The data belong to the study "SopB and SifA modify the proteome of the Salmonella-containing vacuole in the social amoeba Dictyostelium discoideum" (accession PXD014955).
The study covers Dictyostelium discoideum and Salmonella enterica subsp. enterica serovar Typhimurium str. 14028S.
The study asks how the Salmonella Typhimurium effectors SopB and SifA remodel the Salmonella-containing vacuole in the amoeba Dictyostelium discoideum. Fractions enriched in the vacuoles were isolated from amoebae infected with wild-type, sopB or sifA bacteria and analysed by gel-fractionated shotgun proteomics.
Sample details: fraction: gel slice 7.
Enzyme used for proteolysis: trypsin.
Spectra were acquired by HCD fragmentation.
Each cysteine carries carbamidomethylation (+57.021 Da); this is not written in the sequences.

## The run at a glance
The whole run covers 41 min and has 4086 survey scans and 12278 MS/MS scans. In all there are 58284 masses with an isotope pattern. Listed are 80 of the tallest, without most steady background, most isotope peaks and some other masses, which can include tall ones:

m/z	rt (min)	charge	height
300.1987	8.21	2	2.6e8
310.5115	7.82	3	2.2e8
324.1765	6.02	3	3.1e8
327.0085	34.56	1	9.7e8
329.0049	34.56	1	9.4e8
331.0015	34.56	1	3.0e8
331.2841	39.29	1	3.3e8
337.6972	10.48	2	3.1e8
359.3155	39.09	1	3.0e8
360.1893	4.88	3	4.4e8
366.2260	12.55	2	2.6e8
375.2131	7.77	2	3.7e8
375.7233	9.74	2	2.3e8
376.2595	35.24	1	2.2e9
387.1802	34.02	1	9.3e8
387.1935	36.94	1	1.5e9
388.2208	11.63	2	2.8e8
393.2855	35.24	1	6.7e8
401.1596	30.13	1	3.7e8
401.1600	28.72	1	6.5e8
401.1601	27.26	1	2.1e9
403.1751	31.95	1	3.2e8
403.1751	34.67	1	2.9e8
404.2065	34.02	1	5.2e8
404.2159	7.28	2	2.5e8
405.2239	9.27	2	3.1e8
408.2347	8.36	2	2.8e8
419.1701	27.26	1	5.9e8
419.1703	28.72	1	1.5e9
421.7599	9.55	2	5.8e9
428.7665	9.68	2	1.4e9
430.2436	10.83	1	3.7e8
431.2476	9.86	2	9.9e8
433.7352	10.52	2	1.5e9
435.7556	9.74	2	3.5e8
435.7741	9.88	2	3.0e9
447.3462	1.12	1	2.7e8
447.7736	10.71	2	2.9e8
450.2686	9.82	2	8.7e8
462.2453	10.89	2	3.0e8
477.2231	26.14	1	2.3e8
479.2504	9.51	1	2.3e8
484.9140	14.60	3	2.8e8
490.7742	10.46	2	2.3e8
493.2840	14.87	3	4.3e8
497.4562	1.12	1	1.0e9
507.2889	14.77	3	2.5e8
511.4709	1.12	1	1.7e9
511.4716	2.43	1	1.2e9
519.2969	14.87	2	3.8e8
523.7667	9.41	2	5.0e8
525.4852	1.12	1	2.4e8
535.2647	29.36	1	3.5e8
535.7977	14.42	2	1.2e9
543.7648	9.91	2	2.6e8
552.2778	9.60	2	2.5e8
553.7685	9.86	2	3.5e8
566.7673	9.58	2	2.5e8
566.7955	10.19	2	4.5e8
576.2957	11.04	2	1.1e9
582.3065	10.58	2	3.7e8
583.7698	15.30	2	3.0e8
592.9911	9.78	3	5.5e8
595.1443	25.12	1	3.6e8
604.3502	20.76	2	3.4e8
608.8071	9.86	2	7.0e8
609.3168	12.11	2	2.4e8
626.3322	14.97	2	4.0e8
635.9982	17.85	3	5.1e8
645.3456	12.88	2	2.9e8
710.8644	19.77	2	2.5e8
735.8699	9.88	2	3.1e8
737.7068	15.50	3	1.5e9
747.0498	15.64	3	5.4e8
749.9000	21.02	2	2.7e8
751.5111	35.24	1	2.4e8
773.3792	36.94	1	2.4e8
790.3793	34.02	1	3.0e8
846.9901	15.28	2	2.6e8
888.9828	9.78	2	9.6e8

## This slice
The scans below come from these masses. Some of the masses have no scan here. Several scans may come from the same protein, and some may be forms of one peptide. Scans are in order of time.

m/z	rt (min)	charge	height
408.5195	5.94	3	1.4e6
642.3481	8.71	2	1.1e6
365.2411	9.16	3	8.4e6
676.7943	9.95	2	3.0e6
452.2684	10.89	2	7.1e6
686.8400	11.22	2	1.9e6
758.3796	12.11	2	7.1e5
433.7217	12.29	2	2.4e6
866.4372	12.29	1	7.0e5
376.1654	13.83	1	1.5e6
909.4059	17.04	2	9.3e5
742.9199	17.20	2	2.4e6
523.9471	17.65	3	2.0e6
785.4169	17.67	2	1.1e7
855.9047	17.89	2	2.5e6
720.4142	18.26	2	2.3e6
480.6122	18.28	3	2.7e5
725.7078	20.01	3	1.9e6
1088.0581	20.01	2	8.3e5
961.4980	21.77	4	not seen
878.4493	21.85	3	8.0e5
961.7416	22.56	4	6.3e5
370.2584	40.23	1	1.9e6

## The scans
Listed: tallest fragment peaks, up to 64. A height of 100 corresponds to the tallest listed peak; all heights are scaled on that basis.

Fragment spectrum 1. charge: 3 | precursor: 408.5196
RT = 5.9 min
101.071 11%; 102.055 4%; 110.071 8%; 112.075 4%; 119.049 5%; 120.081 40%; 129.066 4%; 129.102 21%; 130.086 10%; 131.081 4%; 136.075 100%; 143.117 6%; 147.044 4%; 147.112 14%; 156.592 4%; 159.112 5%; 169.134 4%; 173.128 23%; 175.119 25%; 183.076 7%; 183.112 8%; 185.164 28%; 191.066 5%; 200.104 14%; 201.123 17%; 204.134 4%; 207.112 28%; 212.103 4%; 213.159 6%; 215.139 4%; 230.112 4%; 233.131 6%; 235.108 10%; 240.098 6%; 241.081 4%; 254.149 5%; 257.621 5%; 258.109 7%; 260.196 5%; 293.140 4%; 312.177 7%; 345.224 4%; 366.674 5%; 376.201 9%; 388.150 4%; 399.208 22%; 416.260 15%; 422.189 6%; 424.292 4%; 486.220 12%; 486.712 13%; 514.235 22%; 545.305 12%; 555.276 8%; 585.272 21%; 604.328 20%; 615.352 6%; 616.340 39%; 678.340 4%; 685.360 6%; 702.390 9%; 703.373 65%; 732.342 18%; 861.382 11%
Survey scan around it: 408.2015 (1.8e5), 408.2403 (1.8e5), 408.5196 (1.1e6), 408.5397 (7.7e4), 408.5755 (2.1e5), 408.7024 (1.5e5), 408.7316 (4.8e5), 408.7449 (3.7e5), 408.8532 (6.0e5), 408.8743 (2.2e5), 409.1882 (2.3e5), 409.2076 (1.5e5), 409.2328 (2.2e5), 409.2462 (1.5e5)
ID: YAQEFADSHR (prob. 99%)
From: Uncharacterized protein (DDB_G0291175, Q54F09)
Peaks accounted for: Imm-Q 101.071, Imm-E 102.055, Imm-H 110.071, Imm-F 120.081, Imm-Y 136.075, y2²⁺ 156.592, y1 175.119, int. AQ 200.104, a2 207.112, int. QE-CO 230.112, b2 235.108, int. QE-H2O 240.098, y4²⁺ 257.621, int. QE 258.109, y5²⁺ 293.140, y2 312.177, y6²⁺ 366.674, y3 399.208, y7-H2O²⁺ 422.189, y8-H2O²⁺ 486.220, y8-NH3²⁺ 486.712, y4 514.235, y5 585.272, y6 732.342, y7 861.382

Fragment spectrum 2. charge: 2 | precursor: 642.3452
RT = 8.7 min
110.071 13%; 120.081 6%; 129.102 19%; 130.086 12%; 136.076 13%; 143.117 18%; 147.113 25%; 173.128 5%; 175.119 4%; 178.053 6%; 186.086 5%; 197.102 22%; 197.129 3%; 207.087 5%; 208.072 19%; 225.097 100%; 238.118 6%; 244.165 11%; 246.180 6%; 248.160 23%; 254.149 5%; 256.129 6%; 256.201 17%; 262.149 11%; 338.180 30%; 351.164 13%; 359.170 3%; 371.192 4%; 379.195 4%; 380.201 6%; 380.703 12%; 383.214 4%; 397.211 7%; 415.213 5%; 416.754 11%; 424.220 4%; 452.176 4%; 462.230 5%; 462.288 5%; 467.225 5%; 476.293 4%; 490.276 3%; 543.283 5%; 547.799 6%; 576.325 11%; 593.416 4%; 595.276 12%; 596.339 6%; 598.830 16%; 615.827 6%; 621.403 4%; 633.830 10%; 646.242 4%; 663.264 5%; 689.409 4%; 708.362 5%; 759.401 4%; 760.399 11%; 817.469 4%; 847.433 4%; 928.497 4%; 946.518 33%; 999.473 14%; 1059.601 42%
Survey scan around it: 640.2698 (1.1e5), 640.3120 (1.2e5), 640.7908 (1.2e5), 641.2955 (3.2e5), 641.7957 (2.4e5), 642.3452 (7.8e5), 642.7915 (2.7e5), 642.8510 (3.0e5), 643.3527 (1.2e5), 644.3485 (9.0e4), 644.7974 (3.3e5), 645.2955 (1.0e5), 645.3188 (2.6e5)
ID: SHLEQINTLTK (prob. 90%)
From: Uncharacterized protein (DDB_G0291175, Q54F09)
Peaks accounted for: Imm-H 110.071, y1-H2O 129.102, y1-NH3 130.086, y1 147.113, a2 197.102, b2-H2O 207.087, b2 225.097, y2 248.160, b3 338.180, int. LEQ 371.192, b8²⁺ 462.230, y4 462.288, b4 467.225, y5 576.325, b5 595.276, y10²⁺ 598.830, p-NH3²⁺ 633.830, y6 689.409, b6 708.362, y7 817.469, y8-H2O 928.497, y8 946.518, y9 1059.601

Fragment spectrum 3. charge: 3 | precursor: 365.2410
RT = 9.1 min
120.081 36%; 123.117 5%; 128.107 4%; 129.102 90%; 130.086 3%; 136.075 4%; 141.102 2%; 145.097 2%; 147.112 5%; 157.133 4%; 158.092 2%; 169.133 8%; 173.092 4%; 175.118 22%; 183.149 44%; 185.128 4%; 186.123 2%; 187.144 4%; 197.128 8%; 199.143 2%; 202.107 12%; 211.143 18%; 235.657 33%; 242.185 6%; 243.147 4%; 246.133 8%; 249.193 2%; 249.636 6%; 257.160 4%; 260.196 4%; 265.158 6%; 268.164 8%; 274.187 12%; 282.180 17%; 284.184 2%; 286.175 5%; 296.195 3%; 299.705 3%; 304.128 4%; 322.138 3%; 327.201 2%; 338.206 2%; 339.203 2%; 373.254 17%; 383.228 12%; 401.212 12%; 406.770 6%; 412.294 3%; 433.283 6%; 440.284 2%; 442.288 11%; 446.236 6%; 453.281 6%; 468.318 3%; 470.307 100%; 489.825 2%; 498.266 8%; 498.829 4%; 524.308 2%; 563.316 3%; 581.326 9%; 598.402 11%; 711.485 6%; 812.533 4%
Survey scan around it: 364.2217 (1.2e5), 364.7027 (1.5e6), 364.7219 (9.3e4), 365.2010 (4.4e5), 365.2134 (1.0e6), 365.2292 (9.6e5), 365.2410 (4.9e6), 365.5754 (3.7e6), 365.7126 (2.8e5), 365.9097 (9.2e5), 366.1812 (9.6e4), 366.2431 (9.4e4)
ID: PIATLKPVVR (prob. 99%)
From: Large ribosomal subunit protein eL13 (rpl13, Q54E20)
Peaks accounted for: int. AT-CO 145.097, int. IA-CO 157.133, y1-NH3 158.092, int. PV-CO 169.133, int. AT 173.092, y1 175.118, a2 183.149, int. IA 185.128, int. PV 197.128, int. VV 199.143, b2 211.143, y4²⁺ 235.657, int. LK 242.185, y2-NH3 257.160, int. IAT-H2O 268.164, y2 274.187, b3 282.180, int. IAT 286.175, int. PVV 296.195, y5²⁺ 299.705, y3 373.254, b4 383.228, y7²⁺ 406.770, y8-H2O²⁺ 433.283, int. TLKP 440.284, y8²⁺ 442.288, y4-NH3 453.281, y4 470.307, y9-H2O²⁺ 489.825, y9²⁺ 498.829, y5 598.402, y6 711.485, y7 812.533

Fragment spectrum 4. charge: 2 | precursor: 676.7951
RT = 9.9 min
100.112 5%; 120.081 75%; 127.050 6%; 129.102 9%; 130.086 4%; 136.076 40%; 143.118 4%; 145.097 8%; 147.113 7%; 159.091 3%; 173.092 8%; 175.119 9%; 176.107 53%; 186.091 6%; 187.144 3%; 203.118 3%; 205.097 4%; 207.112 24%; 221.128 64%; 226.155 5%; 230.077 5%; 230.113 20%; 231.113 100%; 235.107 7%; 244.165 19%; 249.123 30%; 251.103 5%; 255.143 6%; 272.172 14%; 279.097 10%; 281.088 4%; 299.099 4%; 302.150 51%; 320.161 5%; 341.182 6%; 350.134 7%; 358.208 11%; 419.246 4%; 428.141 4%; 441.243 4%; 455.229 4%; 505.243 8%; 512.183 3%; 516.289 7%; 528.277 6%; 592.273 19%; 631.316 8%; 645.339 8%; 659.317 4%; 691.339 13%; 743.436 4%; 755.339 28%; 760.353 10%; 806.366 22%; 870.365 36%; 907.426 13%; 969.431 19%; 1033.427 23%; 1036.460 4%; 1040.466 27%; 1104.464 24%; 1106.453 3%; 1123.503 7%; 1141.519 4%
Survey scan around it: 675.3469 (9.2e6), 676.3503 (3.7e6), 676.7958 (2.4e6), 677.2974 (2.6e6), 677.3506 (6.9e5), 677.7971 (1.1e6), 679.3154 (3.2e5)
ID: FTAYDYSM(ox)NPK (prob. 99%)
From: Uncharacterized protein (DDB_G0291175, Q54F09)
Peaks accounted for: Imm-F 120.081, y1-H2O 129.102, y1-NH3 130.086, Imm-Y 136.076, int. TA-CO 145.097, y1 147.113, int. TA 173.092, int. AY-CO 207.112, a2 221.128, y2-H2O 226.155, b2-H2O 231.113, int. AY 235.107, y2 244.165, b2 249.123, int. YS 251.103, int. YD 279.097, b3-H2O 302.150, b3 320.161, y3-NH3 341.182, int. AYD 350.134, y3 358.208, y4-CH4SO 441.243, y4 505.243, int. YSM(ox)N 512.183, y5-CH4SO 528.277, y5 592.273, y6-CH4SO 691.339, y6 755.339, y7-CH4SO 806.366, y7 870.365, y8-CH4SO 969.431, y8 1033.427, y9-CH4SO 1040.466, y9 1104.464, y10-CH4SO 1141.519

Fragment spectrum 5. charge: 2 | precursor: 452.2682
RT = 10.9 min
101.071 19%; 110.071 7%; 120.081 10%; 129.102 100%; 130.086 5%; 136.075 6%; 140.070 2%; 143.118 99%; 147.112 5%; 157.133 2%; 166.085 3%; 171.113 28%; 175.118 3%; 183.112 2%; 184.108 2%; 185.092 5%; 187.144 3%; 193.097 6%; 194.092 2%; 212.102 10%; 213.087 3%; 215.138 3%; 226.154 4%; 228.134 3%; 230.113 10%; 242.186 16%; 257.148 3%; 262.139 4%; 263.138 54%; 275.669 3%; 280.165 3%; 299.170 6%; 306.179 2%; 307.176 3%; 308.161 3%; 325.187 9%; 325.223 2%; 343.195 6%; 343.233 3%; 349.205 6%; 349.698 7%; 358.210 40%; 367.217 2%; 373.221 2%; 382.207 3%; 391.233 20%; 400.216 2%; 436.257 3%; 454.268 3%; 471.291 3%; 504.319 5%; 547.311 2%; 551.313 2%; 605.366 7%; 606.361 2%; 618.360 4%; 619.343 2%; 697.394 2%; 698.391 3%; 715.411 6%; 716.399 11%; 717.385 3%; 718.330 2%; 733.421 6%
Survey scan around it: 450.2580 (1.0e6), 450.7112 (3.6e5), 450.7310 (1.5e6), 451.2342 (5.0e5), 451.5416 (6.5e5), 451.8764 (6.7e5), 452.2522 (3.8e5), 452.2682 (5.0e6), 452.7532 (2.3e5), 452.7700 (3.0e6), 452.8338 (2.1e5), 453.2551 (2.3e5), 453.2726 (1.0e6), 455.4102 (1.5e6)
ID: AVQTLKPF (prob. 99%)
From: Large ribosomal subunit protein eL13 (rpl13, Q54E20)
Peaks accounted for: Imm-Q 101.071, Imm-F 120.081, a2 143.118, y1 166.085, b2 171.113, int. TL-CO 187.144, int. QT-H2O 212.102, int. TL 215.138, int. KP 226.154, int. VQ 228.134, int. QT 230.113, int. LK 242.186, y2 263.138, b3 299.170, int. QTL-H2O 325.187, int. TLK-H2O 325.223, int. QTL 343.195, int. TLK 343.233, y6-H2O²⁺ 358.210, y6²⁺ 367.217, y3-H2O 373.221, b4-H2O 382.207, y3 391.233, b4 400.216, int. QTLK 471.291, y4 504.319, y5 605.366, y6-H2O 715.411, y6-NH3 716.399, y6 733.421

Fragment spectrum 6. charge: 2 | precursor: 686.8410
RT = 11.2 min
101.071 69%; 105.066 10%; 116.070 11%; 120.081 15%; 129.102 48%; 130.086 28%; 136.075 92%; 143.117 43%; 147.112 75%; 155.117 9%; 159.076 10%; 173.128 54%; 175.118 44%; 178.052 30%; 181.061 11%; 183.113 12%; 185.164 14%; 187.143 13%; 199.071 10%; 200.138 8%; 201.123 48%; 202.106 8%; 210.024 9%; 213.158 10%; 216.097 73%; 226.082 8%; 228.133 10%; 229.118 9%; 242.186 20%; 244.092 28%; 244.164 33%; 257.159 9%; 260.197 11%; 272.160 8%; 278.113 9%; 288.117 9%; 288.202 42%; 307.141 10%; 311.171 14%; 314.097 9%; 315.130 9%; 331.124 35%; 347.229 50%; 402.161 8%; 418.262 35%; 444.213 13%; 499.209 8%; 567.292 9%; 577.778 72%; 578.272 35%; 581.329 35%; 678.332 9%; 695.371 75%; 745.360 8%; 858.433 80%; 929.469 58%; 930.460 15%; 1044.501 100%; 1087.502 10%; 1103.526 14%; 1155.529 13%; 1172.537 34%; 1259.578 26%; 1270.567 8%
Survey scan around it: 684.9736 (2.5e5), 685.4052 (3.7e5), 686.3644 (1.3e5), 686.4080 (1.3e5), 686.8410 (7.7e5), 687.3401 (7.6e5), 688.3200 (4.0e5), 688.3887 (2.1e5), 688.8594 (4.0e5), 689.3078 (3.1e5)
ID: LSQDAYNYASLK (prob. 99%)
From: Uncharacterized protein (DDB_G0291175, Q54F09)
Peaks accounted for: Imm-Q 101.071, y1-H2O 129.102, y1-NH3 130.086, Imm-Y 136.075, y1 147.112, int. AS 159.076, a2 173.128, b2-H2O 183.113, b2 201.123, int. SQ 216.097, y2-H2O 242.186, int. QD 244.092, y2 260.197, int. ASL 272.160, int. YN 278.113, b3-H2O 311.171, int. QDA 315.130, int. SQD 331.124, y3 347.229, int. SQDA 402.161, y4 418.262, b4 444.213, y10-H2O²⁺ 577.778, y10-NH3²⁺ 578.272, y5 581.329, p-NH3²⁺ 678.332, y6 695.371, y7 858.433, y8 929.469, y9 1044.501, y10-NH3 1155.529, y11 1259.578

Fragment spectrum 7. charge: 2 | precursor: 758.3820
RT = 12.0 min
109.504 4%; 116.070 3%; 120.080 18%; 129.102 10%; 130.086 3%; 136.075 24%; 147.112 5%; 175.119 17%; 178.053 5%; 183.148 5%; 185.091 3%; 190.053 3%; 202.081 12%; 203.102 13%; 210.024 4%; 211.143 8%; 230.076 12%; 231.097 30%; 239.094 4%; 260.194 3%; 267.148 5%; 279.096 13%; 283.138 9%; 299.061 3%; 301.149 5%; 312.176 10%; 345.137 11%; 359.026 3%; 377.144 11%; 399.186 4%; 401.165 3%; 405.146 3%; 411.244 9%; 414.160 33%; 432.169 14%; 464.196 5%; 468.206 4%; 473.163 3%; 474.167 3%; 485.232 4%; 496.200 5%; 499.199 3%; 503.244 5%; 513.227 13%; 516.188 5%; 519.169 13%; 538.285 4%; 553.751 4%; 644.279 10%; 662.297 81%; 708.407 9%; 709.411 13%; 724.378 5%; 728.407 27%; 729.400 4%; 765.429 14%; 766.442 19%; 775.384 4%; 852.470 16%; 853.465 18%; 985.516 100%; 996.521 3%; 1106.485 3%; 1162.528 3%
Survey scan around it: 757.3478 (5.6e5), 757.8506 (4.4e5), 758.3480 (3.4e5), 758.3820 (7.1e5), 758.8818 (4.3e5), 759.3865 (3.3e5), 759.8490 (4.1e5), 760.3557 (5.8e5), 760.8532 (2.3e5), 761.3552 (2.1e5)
ID: TENSVPLIPTSDDK (prob. 99%)
From: Eukaryotic translation initiation factor 3 subunit D (eif3d, Q554U9)
Peaks accounted for: y1-H2O 129.102, y1-NH3 130.086, y1 147.112, int. PL-CO 183.148, int. NS 202.081, a2 203.102, int. PL 211.143, b2 231.097, int. NSV-H2O 283.138, int. NSV 301.149, b3 345.137, int. PTSD 401.165, b4-H2O 414.160, b4 432.169, y4 464.196, b5-H2O 513.227, int. PTSDD 516.188, y6-H2O 644.279, y6 662.297, y7 775.384, y9 985.516

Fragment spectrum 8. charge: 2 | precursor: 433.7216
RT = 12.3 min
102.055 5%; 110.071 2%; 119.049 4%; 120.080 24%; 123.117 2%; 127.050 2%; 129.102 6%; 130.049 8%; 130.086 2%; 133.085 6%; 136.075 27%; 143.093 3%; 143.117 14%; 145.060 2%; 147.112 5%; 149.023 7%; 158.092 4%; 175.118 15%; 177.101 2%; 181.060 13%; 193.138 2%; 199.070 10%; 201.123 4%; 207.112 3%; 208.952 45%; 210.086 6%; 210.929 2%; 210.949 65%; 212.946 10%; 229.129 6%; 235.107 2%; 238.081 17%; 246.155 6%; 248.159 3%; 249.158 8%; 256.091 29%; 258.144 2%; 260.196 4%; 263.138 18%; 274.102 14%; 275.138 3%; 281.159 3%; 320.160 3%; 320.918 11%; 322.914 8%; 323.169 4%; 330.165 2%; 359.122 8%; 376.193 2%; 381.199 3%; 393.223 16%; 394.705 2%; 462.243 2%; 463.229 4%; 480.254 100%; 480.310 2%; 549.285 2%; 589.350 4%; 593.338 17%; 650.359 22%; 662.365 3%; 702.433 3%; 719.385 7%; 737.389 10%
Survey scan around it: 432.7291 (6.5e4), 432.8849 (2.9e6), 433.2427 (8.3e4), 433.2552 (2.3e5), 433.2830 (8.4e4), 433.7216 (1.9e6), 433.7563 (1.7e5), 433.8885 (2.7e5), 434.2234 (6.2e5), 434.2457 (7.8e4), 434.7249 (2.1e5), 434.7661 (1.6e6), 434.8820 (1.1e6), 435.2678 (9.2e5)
ID: (ac)-SSGISFAR (prob. 99%)
From: Uncharacterized protein (DDB_G0291175, Q54F09)
Peaks accounted for: a1 102.055, Imm-F 120.080, int. SG-H2O 127.050, b1 130.049, int. SG 145.060, y1-NH3 158.092, y1 175.118, b2-H2O 199.070, int. IS 201.123, int. SF-CO 207.112, y2-NH3 229.129, int. SF 235.107, y2 246.155, b3-H2O 256.091, int. SGI 258.144, b3 274.102, y3-NH3 376.193, y3 393.223, y4-H2O 462.243, y4-NH3 463.229, y4 480.254, y5 593.338, y6 650.359, y7-H2O 719.385, y7 737.389

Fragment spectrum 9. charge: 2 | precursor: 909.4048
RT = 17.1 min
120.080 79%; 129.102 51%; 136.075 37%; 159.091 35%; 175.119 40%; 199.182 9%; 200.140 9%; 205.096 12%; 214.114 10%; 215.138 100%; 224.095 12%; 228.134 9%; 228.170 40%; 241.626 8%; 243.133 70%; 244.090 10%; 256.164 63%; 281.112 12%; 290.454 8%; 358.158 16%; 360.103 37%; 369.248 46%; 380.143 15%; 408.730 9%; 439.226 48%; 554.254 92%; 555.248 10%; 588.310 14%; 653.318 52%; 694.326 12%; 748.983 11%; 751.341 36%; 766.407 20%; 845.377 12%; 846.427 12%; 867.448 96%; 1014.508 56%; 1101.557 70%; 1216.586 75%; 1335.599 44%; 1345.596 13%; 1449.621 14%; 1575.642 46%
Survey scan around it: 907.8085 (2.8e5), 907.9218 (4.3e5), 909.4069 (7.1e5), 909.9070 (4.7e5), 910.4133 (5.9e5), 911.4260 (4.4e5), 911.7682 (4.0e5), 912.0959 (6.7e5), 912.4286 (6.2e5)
ID: LEDDEDSFTLVDYTR (prob. 99%)
From: Eukaryotic translation initiation factor 3 subunit D (eif3d, Q554U9)
Peaks accounted for: Imm-F 120.080, Imm-Y 136.075, y1 175.119, a2 215.138, b2 243.133, b3 358.158, int. EDD 360.103, int. DYT 380.143, y3 439.226, y4 554.254, y5 653.318, y6 766.407, y7 867.448, y8 1014.508, y9 1101.557, y10 1216.586, y11 1345.596, y13 1575.642

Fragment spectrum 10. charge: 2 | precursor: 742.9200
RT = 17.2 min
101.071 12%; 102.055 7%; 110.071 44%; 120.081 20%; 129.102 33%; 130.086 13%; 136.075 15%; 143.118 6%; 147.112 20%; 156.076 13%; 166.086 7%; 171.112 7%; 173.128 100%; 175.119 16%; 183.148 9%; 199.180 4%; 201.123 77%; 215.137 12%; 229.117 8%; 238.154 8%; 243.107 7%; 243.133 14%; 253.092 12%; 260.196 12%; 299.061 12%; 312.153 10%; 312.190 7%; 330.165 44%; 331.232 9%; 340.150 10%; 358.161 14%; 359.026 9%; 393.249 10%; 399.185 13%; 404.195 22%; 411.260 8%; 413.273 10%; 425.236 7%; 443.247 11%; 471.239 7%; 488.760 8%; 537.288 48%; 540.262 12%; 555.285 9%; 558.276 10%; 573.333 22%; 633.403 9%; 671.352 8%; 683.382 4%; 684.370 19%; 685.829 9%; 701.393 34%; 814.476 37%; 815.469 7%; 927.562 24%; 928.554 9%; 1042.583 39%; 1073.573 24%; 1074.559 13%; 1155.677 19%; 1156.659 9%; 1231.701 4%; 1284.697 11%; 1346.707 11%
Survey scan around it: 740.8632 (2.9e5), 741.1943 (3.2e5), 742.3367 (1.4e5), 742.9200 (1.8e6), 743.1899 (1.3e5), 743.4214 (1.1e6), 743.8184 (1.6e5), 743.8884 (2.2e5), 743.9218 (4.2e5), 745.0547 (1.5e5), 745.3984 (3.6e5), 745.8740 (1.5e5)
ID: SLELDLIQNQALK (prob. 99%)
From: Uncharacterized protein (DDB_G0291175, Q54F09)
Peaks accounted for: Imm-Q 101.071, Imm-E 102.055, y1-H2O 129.102, y1-NH3 130.086, y1 147.112, a2 173.128, b2 201.123, int. LE-CO 215.137, int. LD 229.117, int. QN 243.107, int. LE 243.133, y2 260.196, b3-H2O 312.153, b3 330.165, y3 331.232, int. ELD-H2O 340.150, int. ELD 358.161, b4-H2O 425.236, b4 443.247, b5-H2O 540.262, b5 558.276, y5 573.333, b6 671.352, y6-NH3 684.370, y6 701.393, y7 814.476, y8 927.562, y9 1042.583, y10 1155.677

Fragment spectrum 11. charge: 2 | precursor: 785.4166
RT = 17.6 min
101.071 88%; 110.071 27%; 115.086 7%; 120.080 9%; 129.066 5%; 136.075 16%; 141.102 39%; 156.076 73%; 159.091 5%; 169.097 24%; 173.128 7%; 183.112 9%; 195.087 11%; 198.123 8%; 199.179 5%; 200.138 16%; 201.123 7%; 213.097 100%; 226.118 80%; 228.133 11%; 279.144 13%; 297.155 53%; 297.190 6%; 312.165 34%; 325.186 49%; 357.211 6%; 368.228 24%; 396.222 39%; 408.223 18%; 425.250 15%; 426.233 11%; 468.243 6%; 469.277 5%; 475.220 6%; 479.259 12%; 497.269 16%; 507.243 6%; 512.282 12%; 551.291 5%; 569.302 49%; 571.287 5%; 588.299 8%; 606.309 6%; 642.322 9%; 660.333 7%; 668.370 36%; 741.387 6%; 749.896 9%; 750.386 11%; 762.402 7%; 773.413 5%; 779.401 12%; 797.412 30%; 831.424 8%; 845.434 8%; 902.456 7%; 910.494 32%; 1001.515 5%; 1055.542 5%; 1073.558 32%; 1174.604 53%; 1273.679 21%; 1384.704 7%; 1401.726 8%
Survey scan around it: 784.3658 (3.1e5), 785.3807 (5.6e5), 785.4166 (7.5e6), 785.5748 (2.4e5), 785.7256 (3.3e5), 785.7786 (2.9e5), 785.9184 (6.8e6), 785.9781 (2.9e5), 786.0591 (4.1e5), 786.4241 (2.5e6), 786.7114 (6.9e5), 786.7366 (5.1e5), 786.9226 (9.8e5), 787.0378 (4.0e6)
ID: APQVTYLEVGSLVGH (prob. 99%)
From: Small ribosomal subunit protein RACK1 (gpbB, P46800)
Peaks accounted for: Imm-Q 101.071, Imm-H 110.071, Imm-Y 136.075, a2 141.102, y1 156.076, b2 169.097, int. VT-CO 173.128, int. VT-H2O 183.112, y2-H2O 195.087, int. PQ-CO 198.123, int. QV-CO 200.138, int. VT 201.123, y2 213.097, int. PQ 226.118, int. QV 228.133, b3-H2O 279.144, b3 297.155, y3 312.165, int. PQV 325.186, int. VGSL 357.211, a4 368.228, b4 396.222, y4 425.250, int. PQVT 426.233, a5 469.277, b5-H2O 479.259, b5 497.269, int. TYLE 507.243, y5 512.282, y6-H2O 551.291, y6 569.302, b6-H2O 642.322, b6 660.333, y7 668.370, y14-NH3²⁺ 741.387, y14²⁺ 749.896, b7 773.413, y8-H2O 779.401, y8 797.412, b8 902.456, y9 910.494, y10-H2O 1055.542, y10 1073.558, y11 1174.604, y12 1273.679, y13-NH3 1384.704, y13 1401.726

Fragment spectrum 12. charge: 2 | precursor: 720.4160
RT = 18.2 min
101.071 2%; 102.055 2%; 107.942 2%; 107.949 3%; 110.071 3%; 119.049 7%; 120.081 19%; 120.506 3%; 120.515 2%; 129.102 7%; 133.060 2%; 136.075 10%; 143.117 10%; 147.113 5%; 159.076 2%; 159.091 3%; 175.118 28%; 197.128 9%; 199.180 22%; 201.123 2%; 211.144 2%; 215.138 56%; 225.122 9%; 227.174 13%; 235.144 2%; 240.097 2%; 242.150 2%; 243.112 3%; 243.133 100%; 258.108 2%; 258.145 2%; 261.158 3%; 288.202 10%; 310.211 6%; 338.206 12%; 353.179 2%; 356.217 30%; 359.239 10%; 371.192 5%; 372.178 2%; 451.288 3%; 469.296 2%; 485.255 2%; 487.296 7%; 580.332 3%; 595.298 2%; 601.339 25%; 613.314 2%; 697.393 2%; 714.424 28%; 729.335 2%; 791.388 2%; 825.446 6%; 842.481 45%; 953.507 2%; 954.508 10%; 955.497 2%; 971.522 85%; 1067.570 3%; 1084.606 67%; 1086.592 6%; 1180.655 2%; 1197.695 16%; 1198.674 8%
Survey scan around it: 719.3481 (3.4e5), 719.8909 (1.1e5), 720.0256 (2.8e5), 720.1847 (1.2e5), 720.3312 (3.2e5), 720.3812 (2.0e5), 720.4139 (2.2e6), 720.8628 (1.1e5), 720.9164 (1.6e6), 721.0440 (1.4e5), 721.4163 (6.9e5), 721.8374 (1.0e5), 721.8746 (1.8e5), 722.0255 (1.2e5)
ID: ELIIEQLNQAIR (prob. 99%)
From: Uncharacterized protein (DDB_G0291151, Q54F29)
Peaks accounted for: Imm-Q 101.071, a1 102.055, y1 175.118, int. LI-CO 199.180, a2 215.138, b2-H2O 225.122, int. LI 227.174, int. EQ-H2O 240.097, int. QL 242.150, b2 243.133, int. EQ 258.108, y2 288.202, b3-H2O 338.206, int. IEQ-H2O 353.179, b3 356.217, y3 359.239, int. IEQ 371.192, b4-H2O 451.288, b4 469.296, y4 487.296, b5-H2O 580.332, y5 601.339, y6-NH3 697.393, y6 714.424, y7-NH3 825.446, y7 842.481, y8-H2O 953.507, y8 971.522, y9-NH3 1067.570, y9 1084.606, y10-NH3 1180.655, y10 1197.695

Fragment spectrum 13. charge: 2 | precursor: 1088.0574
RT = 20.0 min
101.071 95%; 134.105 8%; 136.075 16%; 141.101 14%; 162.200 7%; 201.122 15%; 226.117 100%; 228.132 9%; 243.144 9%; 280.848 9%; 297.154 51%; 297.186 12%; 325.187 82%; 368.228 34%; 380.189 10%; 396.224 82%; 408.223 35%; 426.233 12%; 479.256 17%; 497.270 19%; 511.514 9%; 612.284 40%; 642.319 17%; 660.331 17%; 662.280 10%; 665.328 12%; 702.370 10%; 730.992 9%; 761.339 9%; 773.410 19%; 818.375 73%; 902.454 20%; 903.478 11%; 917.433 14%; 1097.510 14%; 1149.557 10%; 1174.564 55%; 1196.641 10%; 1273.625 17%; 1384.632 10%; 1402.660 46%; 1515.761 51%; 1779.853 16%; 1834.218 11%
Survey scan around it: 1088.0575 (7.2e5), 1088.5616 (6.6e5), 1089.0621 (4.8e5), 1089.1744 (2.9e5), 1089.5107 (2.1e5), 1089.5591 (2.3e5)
Compared with scan 11, this peptide measures about 605.28 Da heavier. Shared peaks include scan 11's b3, b4, b5, b6, b7 and b8. Moved by the same mass: scan 11's y2 to 818.375 (y8 here), y3 to 917.433 (y9 here), y6 to 1174.564 (y12 here), y7 to 1273.625 (y13 here), y9 to 1515.761 (y15 here).
ID: APQVTYLEVGSLVGHNGFVTS (prob. 90%)
From: Small ribosomal subunit protein RACK1 (gpbB, P46800)
Peaks accounted for: Imm-Q 101.071, Imm-Y 136.075, a2 141.101, int. VT 201.122, int. PQ 226.117, int. QV 228.132, b3 297.154, int. PQV 325.187, a4 368.228, b4 396.224, int. PQVT 426.233, b5-H2O 479.256, b5 497.270, b6-H2O 642.319, b6 660.331, y7 761.339, b7 773.410, y8 818.375, b8 902.454, y9 917.433, y12 1174.564, y13 1273.625, y14 1402.660, y15 1515.761, y17 1779.853

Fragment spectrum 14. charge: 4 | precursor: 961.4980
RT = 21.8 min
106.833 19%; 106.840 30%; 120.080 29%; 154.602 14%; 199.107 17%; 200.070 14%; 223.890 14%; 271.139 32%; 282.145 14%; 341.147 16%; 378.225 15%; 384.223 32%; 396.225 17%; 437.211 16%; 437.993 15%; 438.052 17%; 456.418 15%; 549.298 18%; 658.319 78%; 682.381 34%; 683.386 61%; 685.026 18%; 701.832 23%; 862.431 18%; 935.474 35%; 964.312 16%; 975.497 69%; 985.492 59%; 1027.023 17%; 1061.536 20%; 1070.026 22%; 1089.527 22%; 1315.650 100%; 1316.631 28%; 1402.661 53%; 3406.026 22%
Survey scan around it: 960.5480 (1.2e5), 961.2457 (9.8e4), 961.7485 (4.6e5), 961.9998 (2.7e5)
ID: APQVTYLEVGSLVGHNGFVTSIAVSPENPDTIISSSR with an M+1 precursor (prob. 50%) or APQVTYLEVGSLVGHN(deam)GFVTSIAVSPENPDTIISSSR (prob. 10%) or something else (prob. 40%)
Deamidation and a 13C precursor both add about 1 Da.
From: Small ribosomal subunit protein RACK1 (gpbB, P46800), if the peptide is right
Peaks accounted for (best match): Imm-F 120.080, b4 396.225, y5 549.298, y12²⁺ 658.319, y13²⁺ 701.832, b18²⁺ 935.474, y9 975.497, b20-NH3²⁺ 1027.023, y31³⁺ 1061.536, b21-H2O²⁺ 1070.026, y10 1089.527, y12 1315.650, y13 1402.661

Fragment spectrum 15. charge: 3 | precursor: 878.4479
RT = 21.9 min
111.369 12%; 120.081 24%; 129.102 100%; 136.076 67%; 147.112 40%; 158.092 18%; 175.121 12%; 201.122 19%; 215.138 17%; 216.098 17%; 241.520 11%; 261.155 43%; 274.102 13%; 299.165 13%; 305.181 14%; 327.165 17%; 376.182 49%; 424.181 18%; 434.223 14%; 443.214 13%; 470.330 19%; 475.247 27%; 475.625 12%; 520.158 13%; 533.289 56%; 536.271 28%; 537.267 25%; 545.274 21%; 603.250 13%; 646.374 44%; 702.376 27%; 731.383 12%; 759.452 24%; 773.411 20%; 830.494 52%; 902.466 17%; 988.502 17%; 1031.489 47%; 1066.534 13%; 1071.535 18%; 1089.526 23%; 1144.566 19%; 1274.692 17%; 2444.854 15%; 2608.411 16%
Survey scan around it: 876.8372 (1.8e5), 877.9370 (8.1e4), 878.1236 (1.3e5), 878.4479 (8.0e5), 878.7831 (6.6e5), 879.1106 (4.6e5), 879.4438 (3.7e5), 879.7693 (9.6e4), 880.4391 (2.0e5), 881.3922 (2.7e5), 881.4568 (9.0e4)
ID: KPELDELYTIASQLEEAQVVDNK with an M+1 precursor (prob. 95%)
From: Alpha-actinin A (abpA, P05095)
Peaks accounted for: y1-H2O 129.102, Imm-Y 136.076, y1 147.112, int. TI 215.138, int. SQ 216.098, y2 261.155, y3 376.182, y8-NH3²⁺ 443.214, y4 475.247, b9-H2O²⁺ 536.271, b9²⁺ 545.274, y6 702.376, y7 773.411, y8 902.466, b8 988.502, y9 1031.489, b9-H2O 1071.535, b9 1089.526, y10 1144.566

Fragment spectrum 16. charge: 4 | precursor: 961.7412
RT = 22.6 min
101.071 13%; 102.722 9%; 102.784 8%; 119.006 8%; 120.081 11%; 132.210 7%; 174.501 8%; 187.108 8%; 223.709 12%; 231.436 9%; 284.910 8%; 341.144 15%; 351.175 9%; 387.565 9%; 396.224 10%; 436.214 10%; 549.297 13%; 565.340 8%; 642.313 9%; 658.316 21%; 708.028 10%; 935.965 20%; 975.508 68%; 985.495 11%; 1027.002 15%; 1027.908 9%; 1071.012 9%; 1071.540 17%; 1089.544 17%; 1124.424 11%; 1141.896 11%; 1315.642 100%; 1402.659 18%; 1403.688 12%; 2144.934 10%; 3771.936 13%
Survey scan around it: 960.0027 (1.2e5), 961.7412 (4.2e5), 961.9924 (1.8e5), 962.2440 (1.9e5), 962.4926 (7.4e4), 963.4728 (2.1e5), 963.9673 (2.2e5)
ID: APQVTYLEVGSLVGHN(deam)GFVTSIAVSPENPDTIISSSR with an M+1 precursor (prob. 90%)
From: Small ribosomal subunit protein RACK1 (gpbB, P46800)
Peaks accounted for: Imm-Q 101.071, Imm-F 120.081, int. VS 187.108, int. PEN 341.144, b4 396.224, y4 436.214, y5 549.297, b6-H2O 642.313, y12²⁺ 658.316, b18²⁺ 935.965, y9 975.508, b19²⁺ 985.495, b20-H2O²⁺ 1027.002, b21-NH3²⁺ 1071.012, y10-H2O 1071.540, y10 1089.544, y12 1315.642, y13 1402.659, y36 3771.936

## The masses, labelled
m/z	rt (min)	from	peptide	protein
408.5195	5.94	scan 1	YAQEFADSHR	Uncharacterized protein (Q54F09)
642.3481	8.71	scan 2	SHLEQINTLTK	Uncharacterized protein (Q54F09)
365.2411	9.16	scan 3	PIATLKPVVR	rpl13
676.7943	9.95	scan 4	FTAYDYSM(ox)NPK	Uncharacterized protein (Q54F09)
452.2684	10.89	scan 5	AVQTLKPF	rpl13
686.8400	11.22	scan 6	LSQDAYNYASLK	Uncharacterized protein (Q54F09)
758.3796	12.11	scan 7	TENSVPLIPTSDDK	eif3d
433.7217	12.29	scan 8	(ac)-SSGISFAR	Uncharacterized protein (Q54F09)
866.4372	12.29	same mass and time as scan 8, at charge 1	(ac)-SSGISFAR	Uncharacterized protein (Q54F09)
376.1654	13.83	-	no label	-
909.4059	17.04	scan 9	LEDDEDSFTLVDYTR	eif3d
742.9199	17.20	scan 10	SLELDLIQNQALK	Uncharacterized protein (Q54F09)
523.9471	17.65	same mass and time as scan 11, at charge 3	APQVTYLEVGSLVGH	gpbB
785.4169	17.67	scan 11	APQVTYLEVGSLVGH	gpbB
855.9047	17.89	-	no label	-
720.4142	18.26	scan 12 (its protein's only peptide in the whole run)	ELIIEQLNQAIR	Uncharacterized protein (Q54F29) (rests on one peptide)
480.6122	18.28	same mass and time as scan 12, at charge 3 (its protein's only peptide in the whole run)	ELIIEQLNQAIR	Uncharacterized protein (Q54F29) (rests on one peptide)
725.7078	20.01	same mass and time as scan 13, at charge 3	APQVTYLEVGSLVGHNGFVTS	gpbB
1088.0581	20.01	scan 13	APQVTYLEVGSLVGHNGFVTS	gpbB
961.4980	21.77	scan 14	APQVTYLEVGSLVGHNGFVTSIAVSPENPDTIISSSR with an M+1 precursor (uncertain)	gpbB, if the peptide is right
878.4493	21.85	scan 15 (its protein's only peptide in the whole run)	KPELDELYTIASQLEEAQVVDNK with an M+1 precursor	abpA (rests on one peptide)
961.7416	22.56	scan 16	APQVTYLEVGSLVGHN(deam)GFVTSIAVSPENPDTIISSSR with an M+1 precursor	gpbB
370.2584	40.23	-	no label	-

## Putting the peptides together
- Scans 1, 2, 4, 6, 8 and 10: 6 peptides of Uncharacterized protein (DDB_G0291175, Q54F09). These scans cover residues 2-9, 55-64, 74-85, 114-126, 136-146 and 230-240 of its 1033 residues.
- Scans 3 and 5: 2 peptides of Large ribosomal subunit protein eL13 (rpl13, Q54E20). These scans cover residues 49-58 and 145-152 of its 209 residues.
- Scans 7 and 9: 2 peptides of Eukaryotic translation initiation factor 3 subunit D (eif3d, Q554U9). These scans cover residues 68-82 and 200-213 of its 527 residues.
- Scans 11, 13 and 16: 3 peptides of Small ribosomal subunit protein RACK1 (gpbB, P46800). These scans cover residues 6-42 of its 329 residues. Scan 14 may belong here too.